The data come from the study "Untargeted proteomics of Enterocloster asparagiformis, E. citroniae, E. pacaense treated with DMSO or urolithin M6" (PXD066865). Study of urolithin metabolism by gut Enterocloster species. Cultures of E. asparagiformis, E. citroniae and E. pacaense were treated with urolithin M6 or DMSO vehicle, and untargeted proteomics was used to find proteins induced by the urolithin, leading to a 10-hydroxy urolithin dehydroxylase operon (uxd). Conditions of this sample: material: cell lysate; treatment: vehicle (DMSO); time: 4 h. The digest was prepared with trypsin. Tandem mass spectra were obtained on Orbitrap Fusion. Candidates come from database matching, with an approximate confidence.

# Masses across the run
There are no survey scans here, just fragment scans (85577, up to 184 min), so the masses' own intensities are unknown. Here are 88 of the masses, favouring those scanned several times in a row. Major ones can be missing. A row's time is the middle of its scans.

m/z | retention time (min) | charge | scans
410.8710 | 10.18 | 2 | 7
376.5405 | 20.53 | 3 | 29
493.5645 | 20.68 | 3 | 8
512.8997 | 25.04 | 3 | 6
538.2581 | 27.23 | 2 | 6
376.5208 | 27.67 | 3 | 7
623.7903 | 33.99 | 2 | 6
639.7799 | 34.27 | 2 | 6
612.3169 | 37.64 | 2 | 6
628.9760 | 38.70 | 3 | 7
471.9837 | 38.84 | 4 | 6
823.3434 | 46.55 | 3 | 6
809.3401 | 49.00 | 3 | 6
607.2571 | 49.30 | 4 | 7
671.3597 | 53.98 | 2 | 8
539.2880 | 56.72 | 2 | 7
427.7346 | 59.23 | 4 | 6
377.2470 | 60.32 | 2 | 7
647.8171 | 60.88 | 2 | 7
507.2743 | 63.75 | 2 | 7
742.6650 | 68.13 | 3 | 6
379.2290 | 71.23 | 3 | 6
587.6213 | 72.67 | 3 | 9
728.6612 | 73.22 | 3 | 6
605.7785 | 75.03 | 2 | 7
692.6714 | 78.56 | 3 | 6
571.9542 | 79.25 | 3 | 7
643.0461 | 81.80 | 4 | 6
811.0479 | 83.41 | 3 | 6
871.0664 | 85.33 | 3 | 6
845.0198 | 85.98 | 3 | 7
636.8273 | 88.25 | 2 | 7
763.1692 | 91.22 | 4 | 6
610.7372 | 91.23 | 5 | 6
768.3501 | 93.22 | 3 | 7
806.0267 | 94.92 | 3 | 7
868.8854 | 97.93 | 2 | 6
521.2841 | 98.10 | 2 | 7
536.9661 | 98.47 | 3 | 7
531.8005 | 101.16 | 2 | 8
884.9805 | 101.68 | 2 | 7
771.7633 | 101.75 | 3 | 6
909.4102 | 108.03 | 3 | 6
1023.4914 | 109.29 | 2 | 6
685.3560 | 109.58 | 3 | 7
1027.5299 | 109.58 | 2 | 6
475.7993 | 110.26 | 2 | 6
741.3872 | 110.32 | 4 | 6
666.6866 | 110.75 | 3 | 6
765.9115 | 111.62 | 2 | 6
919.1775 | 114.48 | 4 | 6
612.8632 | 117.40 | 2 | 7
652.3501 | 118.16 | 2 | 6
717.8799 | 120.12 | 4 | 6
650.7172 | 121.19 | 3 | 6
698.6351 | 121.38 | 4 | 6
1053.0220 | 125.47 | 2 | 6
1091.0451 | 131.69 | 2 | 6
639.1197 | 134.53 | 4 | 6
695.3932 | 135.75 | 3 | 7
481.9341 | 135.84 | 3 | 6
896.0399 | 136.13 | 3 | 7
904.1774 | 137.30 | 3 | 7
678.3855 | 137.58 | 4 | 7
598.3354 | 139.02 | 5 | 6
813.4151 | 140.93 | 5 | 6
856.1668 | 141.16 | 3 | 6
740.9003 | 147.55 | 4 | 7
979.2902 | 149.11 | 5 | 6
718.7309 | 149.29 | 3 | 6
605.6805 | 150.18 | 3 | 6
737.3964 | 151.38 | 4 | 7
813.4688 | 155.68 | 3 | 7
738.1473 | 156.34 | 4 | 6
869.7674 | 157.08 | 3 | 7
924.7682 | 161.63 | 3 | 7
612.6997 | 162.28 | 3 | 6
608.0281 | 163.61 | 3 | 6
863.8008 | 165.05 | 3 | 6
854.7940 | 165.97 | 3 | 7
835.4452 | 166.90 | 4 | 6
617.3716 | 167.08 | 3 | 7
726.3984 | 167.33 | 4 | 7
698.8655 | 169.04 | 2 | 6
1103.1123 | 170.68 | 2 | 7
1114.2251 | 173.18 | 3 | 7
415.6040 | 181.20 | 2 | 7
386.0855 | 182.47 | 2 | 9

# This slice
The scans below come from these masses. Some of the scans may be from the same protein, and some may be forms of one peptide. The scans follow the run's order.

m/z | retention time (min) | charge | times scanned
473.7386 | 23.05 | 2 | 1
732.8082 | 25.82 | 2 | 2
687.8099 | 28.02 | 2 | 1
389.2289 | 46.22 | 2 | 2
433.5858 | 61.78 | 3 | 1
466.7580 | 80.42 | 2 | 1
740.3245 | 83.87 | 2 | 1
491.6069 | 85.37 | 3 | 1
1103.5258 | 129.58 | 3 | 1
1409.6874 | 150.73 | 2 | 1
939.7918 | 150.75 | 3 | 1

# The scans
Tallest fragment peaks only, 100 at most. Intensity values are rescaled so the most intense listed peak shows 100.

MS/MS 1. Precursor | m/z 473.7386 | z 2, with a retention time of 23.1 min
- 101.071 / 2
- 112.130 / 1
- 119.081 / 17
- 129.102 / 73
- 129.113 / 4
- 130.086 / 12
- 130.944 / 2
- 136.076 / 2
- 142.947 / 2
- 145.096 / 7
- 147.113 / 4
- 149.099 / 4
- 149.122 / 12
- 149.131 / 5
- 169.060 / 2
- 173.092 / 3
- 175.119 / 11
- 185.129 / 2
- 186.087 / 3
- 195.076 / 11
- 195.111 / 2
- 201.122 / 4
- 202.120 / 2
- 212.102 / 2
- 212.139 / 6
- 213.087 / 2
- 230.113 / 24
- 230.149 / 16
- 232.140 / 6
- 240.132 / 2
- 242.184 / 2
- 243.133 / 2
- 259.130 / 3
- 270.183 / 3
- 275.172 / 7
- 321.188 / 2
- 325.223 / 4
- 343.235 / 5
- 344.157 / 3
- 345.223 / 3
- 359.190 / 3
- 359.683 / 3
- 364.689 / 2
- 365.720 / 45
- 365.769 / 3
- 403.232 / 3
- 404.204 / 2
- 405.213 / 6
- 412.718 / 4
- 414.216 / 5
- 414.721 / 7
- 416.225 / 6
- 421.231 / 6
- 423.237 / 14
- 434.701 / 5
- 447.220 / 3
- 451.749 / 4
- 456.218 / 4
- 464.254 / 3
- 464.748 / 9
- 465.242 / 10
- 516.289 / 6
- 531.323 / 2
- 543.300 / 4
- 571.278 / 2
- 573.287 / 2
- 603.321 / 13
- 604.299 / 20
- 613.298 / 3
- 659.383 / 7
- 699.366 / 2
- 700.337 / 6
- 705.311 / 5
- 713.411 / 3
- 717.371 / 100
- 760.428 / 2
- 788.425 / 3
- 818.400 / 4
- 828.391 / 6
Peak labels:
y1 +R: 175.119
y2 +G: 232.140
y3 +I: 345.223
y5 +GN: 516.289
y6 +S: 603.321
y7 +N: 717.371
y7^2: 359.190
b2 +TQ: 230.113
b3 +N: 344.157
y7-NH3: 700.337
y8-NH3: 828.391
b2-H2O: 212.102
b2-NH3: 213.087
a2: 202.120
immonium Q: 101.071
immonium R: 129.113
Match: TQNSGNIGR - 99%

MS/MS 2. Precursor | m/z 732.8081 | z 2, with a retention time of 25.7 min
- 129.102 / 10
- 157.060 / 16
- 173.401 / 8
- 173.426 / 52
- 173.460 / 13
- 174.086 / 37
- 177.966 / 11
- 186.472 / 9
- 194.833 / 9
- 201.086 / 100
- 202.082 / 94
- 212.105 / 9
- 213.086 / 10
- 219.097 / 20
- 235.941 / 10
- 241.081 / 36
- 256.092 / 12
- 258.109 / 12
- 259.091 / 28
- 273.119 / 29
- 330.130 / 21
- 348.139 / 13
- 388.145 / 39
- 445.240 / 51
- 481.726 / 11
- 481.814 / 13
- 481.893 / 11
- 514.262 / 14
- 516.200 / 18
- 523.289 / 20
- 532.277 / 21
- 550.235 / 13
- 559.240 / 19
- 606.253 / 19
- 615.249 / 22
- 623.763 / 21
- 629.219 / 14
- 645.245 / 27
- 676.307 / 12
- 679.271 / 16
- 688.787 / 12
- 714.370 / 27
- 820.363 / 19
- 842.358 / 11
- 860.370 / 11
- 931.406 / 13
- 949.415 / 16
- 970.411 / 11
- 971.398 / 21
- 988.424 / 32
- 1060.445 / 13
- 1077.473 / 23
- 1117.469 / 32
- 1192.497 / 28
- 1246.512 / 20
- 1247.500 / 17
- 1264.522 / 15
Peak labels:
y2 +EA: 219.097
y3 +E: 348.139
y7: 820.363
y8 +E: 949.415
y9 +Q: 1077.473
y10 +D: 1192.497
b2 +NS: 202.082
b3 +A: 273.119
b4 +D: 388.145
b5 +Q: 516.200
b6 +E: 645.245
b8 +KS: 860.370
b9 +Q: 988.424
b10 +E: 1117.469
b10^2: 559.240
b11 +E: 1246.512
b11^2: 623.763
y2-H2O: 201.086
y3-H2O: 330.130
y8-H2O: 931.406
y9-NH3: 1060.445
b3-NH3: 256.092
b8-H2O: 842.358
b9-H2O: 970.411
b9-NH3: 971.398
b10-H2O^2: 550.235
b11-NH3^2: 615.249
b12-H2O^2: 679.271
a2: 174.086
internal EE-H2O: 241.081
internal QE: 258.109
internal EE: 259.091
Match: NSADQEKSQEEEA - 99%

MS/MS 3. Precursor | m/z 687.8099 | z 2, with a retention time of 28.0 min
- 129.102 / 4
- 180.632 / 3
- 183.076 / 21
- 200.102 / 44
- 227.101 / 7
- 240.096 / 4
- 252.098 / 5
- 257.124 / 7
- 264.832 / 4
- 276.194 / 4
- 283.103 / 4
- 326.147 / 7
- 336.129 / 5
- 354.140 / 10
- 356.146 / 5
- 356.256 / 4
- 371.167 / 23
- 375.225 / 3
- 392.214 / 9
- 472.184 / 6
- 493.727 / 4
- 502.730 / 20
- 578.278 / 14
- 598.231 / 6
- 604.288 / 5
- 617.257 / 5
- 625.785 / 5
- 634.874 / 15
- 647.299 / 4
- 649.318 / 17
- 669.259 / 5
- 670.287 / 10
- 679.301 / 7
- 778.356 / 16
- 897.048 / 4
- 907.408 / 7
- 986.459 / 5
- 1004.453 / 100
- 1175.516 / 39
Peak labels:
y4: 392.214
y6 +GE: 578.278
y7 +A: 649.318
y8 +E: 778.356
y9 +E: 907.408
y10 +P: 1004.453
y10^2: 502.730
y12 +GN: 1175.516
b2 +AQ: 200.102
b3 +G: 257.124
b4 +N: 371.167
y1-H2O: 129.102
y10-H2O^2: 493.727
b2-NH3: 183.076
b3-NH3: 240.096
b4-NH3: 354.140
precursor-NH3^2: 679.301
internal PE: 227.101
internal PEE: 356.146
Match: AQGNPEEAGETSGK - 99%

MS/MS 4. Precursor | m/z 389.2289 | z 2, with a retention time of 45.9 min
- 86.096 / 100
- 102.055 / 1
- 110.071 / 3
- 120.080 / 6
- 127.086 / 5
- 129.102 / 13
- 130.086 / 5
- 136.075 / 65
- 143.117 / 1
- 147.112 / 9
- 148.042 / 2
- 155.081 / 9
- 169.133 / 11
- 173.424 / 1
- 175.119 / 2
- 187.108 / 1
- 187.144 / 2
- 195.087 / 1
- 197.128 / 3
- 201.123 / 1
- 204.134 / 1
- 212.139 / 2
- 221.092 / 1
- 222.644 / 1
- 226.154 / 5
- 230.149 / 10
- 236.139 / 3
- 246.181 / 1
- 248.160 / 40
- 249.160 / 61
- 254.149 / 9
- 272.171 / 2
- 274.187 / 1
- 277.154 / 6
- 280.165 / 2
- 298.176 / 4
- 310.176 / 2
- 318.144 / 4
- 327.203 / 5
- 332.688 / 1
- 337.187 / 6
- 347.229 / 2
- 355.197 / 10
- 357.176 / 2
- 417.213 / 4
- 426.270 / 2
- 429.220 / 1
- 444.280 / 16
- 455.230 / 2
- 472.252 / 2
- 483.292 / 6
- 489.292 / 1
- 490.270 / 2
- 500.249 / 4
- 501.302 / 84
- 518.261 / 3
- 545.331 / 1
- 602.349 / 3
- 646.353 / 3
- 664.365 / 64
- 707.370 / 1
Peak labels:
y1 +K: 147.112
y2 +T: 248.160
y3 +V: 347.229
y4 +P: 444.280
y4^2: 222.644
y5 +G: 501.302
y6 +Y: 664.365
y6^2: 332.688
b2 +IY: 277.154
y1-H2O: 129.102
y1-NH3: 130.086
y2-H2O: 230.149
y4-H2O: 426.270
y5-H2O: 483.292
y6-H2O: 646.353
a2: 249.160
internal GP-CO: 127.086
internal GP: 155.081
internal PV-CO: 169.133
internal PV: 197.128
internal VT: 201.123
internal YG: 221.092
internal GPV: 254.149
internal PVT-H2O: 280.165
internal PVT: 298.176
internal YGP: 318.144
internal GPVT: 355.197
internal YGPV: 417.213
immonium L/I: 86.096
immonium Y: 136.075
Match: IYGPVTK - 99%

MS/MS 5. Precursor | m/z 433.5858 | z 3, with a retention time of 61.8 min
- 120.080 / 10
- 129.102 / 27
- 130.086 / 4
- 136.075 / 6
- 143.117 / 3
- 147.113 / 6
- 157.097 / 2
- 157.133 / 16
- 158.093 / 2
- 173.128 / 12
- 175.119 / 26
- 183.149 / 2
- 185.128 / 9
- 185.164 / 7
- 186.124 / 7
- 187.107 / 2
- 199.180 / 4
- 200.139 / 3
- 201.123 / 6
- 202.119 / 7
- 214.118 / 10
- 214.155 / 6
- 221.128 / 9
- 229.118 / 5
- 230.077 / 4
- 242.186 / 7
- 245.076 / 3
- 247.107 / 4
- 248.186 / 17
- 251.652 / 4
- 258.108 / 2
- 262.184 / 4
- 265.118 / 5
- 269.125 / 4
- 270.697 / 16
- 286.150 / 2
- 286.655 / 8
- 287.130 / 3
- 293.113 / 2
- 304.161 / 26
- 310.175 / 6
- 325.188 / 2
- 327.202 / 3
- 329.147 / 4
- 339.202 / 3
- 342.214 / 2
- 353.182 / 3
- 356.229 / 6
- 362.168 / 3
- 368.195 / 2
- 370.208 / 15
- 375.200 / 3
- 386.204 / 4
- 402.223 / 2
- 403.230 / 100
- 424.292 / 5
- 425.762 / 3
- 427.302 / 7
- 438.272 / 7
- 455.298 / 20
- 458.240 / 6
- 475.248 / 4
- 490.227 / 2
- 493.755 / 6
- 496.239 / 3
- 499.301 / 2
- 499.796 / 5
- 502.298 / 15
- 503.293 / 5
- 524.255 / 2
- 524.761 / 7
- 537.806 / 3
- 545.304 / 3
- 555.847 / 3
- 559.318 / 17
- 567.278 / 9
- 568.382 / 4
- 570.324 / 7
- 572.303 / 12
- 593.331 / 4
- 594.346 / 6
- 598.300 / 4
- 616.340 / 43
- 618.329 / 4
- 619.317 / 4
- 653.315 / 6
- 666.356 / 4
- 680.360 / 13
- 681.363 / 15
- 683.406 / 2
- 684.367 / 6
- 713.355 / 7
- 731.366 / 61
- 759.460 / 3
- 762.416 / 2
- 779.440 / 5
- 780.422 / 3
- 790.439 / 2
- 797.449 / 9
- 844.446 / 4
Peak labels:
y1 +R: 175.119
y5: 616.340
y11^2: 593.331
b2 +LA: 185.128
b4 +GQ: 370.208
b6 +TV: 570.324
b7 +L: 683.406
y1-NH3: 158.093
b4-NH3: 353.182
a2: 157.133
a3: 214.155
a4: 342.214
Match: LAGQTVLEAQLR - 40%

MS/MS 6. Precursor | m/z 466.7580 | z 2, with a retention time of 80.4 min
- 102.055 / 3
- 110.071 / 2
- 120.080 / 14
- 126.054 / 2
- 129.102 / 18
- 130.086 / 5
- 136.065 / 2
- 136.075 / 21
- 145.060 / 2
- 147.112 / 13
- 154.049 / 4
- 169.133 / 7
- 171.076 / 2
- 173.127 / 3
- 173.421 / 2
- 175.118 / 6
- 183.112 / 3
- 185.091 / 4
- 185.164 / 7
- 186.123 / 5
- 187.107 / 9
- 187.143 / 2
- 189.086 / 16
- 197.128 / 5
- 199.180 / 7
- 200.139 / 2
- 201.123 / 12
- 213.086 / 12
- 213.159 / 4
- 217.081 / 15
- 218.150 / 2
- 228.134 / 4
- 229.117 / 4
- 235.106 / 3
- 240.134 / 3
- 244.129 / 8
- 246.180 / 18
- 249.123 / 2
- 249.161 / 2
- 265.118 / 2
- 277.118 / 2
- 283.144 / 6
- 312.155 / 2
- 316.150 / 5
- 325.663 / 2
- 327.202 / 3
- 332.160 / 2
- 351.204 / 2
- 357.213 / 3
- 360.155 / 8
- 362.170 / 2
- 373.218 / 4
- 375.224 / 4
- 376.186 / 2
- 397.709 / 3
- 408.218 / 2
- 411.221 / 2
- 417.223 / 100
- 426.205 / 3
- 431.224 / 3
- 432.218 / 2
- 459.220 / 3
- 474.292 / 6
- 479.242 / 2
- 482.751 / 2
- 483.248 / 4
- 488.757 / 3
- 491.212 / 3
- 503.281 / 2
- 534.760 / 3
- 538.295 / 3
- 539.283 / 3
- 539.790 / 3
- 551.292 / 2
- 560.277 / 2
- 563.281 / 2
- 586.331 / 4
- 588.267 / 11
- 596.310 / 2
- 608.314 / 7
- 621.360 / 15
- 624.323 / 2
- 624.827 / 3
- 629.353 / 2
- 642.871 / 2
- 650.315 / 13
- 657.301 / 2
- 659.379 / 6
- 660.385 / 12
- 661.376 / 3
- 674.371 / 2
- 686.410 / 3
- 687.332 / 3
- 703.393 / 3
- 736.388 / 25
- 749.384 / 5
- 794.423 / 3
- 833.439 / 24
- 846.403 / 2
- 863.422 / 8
Peak labels:
y1 +K: 147.112
y2 +V: 246.180
y3 +E: 375.224
y4 +V: 474.292
y5 +F: 621.360
y6 +D: 736.388
y7 +P: 833.439
y7^2: 417.223
b2 +VP: 197.128
b3 +D: 312.155
b4 +F: 459.220
b6 +VE: 687.332
y1-H2O: 129.102
y1-NH3: 130.086
y3-H2O: 357.213
y7-H2O^2: 408.218
a2: 169.133
internal PD-CO: 185.091
internal VE-CO: 201.123
internal PD: 213.086
internal VE: 229.117
internal PDF: 360.155
internal DFV: 362.170
internal FVE: 376.186
internal DFVE: 491.212
internal PDFVE: 588.267
immonium E: 102.055
immonium F: 120.080
Match: VPDFVEVK - 99%

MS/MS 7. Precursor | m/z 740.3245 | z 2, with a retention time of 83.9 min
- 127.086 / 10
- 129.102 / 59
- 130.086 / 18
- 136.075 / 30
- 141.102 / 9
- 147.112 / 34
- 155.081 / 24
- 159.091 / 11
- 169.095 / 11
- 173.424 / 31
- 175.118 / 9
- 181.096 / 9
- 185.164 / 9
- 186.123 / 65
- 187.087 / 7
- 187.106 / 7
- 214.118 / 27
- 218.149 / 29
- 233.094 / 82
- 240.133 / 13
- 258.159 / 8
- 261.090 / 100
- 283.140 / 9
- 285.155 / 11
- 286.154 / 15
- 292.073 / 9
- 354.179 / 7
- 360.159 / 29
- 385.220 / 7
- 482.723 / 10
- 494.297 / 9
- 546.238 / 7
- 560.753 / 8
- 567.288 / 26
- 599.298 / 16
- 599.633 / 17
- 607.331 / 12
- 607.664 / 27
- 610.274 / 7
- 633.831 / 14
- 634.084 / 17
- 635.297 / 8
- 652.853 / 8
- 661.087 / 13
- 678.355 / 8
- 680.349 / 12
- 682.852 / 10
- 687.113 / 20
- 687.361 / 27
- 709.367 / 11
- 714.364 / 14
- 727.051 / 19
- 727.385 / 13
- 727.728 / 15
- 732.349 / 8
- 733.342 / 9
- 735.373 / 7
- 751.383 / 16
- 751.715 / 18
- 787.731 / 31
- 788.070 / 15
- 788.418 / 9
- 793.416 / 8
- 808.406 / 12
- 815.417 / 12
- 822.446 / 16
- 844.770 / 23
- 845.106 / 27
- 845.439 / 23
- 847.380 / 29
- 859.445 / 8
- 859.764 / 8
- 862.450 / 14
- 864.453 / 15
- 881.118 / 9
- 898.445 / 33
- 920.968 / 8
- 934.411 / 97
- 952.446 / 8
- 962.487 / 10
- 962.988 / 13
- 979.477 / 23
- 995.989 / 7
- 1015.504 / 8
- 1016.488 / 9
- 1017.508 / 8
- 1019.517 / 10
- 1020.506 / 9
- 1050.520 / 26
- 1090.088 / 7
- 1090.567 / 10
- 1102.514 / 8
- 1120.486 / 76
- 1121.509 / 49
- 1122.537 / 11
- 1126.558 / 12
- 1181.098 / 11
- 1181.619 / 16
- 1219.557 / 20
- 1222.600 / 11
Peak labels:
y1 +K: 147.112
y7: 732.349
y8 +D: 847.380
y9 +S: 934.411
y10 +W: 1120.486
y10^2: 560.753
y11 +V: 1219.557
y11^2: 610.274
b2 +C[+58.0055]V: 261.090
b3 +V: 360.159
b4 +W: 546.238
y1-H2O: 129.102
y1-NH3: 130.086
a2: 233.094
internal VVW: 385.220
immonium W: 159.091
Match: C[+58.0055]VVWSDDDNAAVK - 90%

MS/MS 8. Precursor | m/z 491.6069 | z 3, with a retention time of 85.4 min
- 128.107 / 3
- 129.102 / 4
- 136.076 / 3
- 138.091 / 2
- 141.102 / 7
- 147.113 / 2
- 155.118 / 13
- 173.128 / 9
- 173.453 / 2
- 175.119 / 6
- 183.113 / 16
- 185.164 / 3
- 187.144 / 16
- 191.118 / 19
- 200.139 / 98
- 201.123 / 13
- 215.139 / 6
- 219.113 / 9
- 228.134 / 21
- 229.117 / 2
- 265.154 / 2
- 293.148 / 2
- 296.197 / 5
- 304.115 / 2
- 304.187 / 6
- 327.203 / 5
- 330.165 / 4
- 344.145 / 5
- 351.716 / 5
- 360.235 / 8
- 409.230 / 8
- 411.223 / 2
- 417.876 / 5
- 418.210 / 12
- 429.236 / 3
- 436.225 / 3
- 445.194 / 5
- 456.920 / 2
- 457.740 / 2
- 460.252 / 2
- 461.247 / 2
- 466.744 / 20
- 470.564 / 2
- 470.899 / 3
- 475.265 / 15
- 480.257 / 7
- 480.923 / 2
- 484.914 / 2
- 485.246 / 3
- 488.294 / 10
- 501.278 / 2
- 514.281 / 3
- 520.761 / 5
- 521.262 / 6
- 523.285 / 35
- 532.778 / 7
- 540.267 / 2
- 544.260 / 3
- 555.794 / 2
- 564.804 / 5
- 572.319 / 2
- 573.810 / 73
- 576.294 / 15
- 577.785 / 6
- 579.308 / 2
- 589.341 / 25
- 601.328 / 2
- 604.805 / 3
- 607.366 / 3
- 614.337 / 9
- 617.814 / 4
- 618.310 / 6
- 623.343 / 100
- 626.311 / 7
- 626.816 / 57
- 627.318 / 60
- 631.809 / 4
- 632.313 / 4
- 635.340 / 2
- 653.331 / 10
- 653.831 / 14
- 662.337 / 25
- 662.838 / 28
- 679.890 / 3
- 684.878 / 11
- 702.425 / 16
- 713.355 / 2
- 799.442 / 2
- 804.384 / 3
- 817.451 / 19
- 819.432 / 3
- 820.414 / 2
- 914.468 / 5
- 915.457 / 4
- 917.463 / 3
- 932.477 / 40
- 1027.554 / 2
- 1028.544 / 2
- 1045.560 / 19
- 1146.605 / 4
Peak labels:
y1 +K: 147.113
y3 +GR: 360.235
y4 +Q: 488.294
y5 +T: 589.341
y6 +L: 702.425
y6^2: 351.716
y7 +D: 817.451
y7^2: 409.230
y8 +D: 932.477
y8^2: 466.744
y9 +L: 1045.560
y9^2: 523.285
y10 +T: 1146.605
y10^2: 573.810
y11^2 +V: 623.343
y12^2 +I: 679.890
b2 +NI: 228.134
b3 +V: 327.203
y1-H2O: 129.102
y5-NH3: 572.319
y7-H2O: 799.442
y8-H2O: 914.468
y8-NH3: 915.457
y8-H2O^2: 457.740
y9-H2O: 1027.554
y9-NH3: 1028.544
y9-H2O^2: 514.281
y10-H2O^2: 564.804
y11-H2O^2: 614.337
b4-NH3: 411.223
a2: 200.139
internal VT-CO: 173.128
internal VT-H2O: 183.113
internal TL-CO: 187.144
internal VT: 201.123
internal TL: 215.139
internal LD: 229.117
internal TLD: 330.165
internal LDD: 344.145
internal VTLD: 429.236
internal TLDD: 445.194
Match: NIVTLDDLTQGRK - 99%

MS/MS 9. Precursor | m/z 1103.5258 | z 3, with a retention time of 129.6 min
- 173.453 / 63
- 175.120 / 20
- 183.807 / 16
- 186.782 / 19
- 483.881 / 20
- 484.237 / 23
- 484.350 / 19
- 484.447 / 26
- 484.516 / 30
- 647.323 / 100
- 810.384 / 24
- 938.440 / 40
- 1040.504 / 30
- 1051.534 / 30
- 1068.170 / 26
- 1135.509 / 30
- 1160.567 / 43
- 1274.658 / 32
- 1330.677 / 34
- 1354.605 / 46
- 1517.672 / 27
Peak labels:
y1 +R: 175.120
y5: 647.323
y6 +Y: 810.384
y8 +GA: 938.440
y12: 1354.605
y13 +Y: 1517.672
b10: 1160.567
b12 +IG: 1330.677
y10-H2O: 1135.509
Match: DKYPNPAFQVIGPSYLYSNNTGAYPC[+58.0055]LTR via the M+1 peak - 90%

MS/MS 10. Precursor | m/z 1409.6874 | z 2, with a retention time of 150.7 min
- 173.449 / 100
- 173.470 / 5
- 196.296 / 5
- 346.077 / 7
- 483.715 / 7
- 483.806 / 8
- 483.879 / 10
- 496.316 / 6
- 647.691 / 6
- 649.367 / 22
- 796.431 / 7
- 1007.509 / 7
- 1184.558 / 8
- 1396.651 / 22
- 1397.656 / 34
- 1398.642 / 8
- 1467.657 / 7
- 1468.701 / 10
Peak labels:
y5: 649.367
y6 +F: 796.431
y9 +C[+58.0055]NI: 1184.558
y11 +PD: 1396.651
y11 13C: 1397.656
Match: SVLTAVDGTEYTLAPDC[+58.0055]NIFPYLTR via the M+1 peak - 60%

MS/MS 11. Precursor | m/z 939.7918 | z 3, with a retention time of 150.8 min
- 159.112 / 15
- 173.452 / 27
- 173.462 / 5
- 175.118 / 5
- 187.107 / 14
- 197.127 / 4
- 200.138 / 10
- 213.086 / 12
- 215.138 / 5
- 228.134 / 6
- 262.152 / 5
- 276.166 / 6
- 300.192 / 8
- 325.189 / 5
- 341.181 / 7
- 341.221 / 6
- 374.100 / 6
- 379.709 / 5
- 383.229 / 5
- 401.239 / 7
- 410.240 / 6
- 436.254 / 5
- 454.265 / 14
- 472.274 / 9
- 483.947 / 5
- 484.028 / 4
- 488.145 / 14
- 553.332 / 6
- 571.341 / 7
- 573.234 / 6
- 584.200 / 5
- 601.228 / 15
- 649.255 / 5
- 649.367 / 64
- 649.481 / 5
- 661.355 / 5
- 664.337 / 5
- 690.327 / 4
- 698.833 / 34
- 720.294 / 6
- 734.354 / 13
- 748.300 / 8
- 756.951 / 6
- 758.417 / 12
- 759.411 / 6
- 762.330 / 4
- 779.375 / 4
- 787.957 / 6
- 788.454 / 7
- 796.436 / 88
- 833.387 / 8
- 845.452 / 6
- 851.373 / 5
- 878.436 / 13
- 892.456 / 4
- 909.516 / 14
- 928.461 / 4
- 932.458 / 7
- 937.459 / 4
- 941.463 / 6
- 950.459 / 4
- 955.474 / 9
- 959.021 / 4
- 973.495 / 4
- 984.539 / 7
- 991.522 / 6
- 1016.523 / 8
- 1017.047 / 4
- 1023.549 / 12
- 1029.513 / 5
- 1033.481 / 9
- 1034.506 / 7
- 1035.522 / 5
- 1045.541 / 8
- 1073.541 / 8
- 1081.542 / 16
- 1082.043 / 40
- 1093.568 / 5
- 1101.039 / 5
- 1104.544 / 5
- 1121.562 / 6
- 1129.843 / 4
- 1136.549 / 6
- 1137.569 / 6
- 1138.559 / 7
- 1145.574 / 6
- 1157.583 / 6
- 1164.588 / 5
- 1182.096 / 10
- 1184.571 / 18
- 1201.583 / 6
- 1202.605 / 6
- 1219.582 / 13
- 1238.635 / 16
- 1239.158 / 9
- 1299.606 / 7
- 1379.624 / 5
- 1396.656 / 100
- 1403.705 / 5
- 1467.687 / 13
Peak labels:
y1 +R: 175.118
y2 +T: 276.166
y5 +PYL: 649.367
y5^2: 325.189
y6 +F: 796.436
y7 +I: 909.516
y8 +N: 1023.549
y9 +C[+58.0055]: 1184.571
y10 +D: 1299.606
y11 +P: 1396.656
y11^2: 698.833
y12 +A: 1467.687
y12^2: 734.354
b2 +SV: 187.107
b3 +L: 300.192
b4 +T: 401.239
b5 +A: 472.274
b6 +V: 571.341
b10: 973.495
b11 +Y: 1136.549
y11-NH3: 1379.624
y11-NH3^2: 690.327
b4-H2O: 383.229
b5-H2O: 454.265
b6-H2O: 553.332
b10-H2O: 955.474
b12-H2O: 1219.582
b14-H2O: 1403.705
a2: 159.112
internal LT-H2O: 197.127
internal NI-CO: 200.138
internal PD: 213.086
internal LT: 215.138
internal NI: 228.134
internal PDC[+58.0055]: 374.100
internal PDC[+58.0055]N: 488.145
internal PDC[+58.0055]NI: 601.228
internal PDC[+58.0055]NIF: 748.300
Match: SVLTAVDGTEYTLAPDC[+58.0055]NIFPYLTR - 90%

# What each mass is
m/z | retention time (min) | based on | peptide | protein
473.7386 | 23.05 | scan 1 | TQNSGNIGR | CRISPR-associated protein, Csd1 family (C0D370)
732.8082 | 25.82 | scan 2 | NSADQEKSQEEEA | CRISPR-associated protein, Csd1 family (C0D370)
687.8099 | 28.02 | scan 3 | AQGNPEEAGETSGK | CRISPR-associated protein, Csd1 family (C0D370)
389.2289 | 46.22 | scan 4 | IYGPVTK | Uncharacterized protein (A0AA41FIS3)
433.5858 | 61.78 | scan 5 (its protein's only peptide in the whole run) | LAGQTVLEAQLR (only a guess) | Trk system potassium uptake protein TrkA (A0AA41FFK9), if the peptide is right (rests on one peptide)
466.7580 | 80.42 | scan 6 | VPDFVEVK | Uncharacterized protein (A0AA41FIS3)
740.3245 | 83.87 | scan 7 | C[+58.0055]VVWSDDDNAAVK | Uncharacterized protein (A0AA41FIS3)
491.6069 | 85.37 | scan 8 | NIVTLDDLTQGRK | Uncharacterized protein (A0AA41FIS3)
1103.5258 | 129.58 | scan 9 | DKYPNPAFQVIGPSYLYSNNTGAYPC[+58.0055]LTR via the M+1 peak | CRISPR-associated protein, Csd1 family (C0D370)
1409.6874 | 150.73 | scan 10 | SVLTAVDGTEYTLAPDC[+58.0055]NIFPYLTR via the M+1 peak (uncertain) | Uncharacterized protein (A0AA41FIS3), if the peptide is right
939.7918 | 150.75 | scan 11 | SVLTAVDGTEYTLAPDC[+58.0055]NIFPYLTR | Uncharacterized protein (A0AA41FIS3)

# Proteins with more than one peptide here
- Scans 1, 2, 3 and 9: 4 peptides of CRISPR-associated protein, Csd1 family (CLOSTASPAR_03711, C0D370, [Clostridium] asparagiforme). These scans cover residues 234-247, 264-292, 472-480 and 705-717 of its 717 residues.
- Scans 4, 6, 7, 8 and 11: 5 peptides of Uncharacterized protein (GPL26_19735, A0AA41FIS3, Enterocloster citroniae). These scans cover residues 78-84, 166-173 and 184-234 of its 240 residues. Scan 10 may belong here too.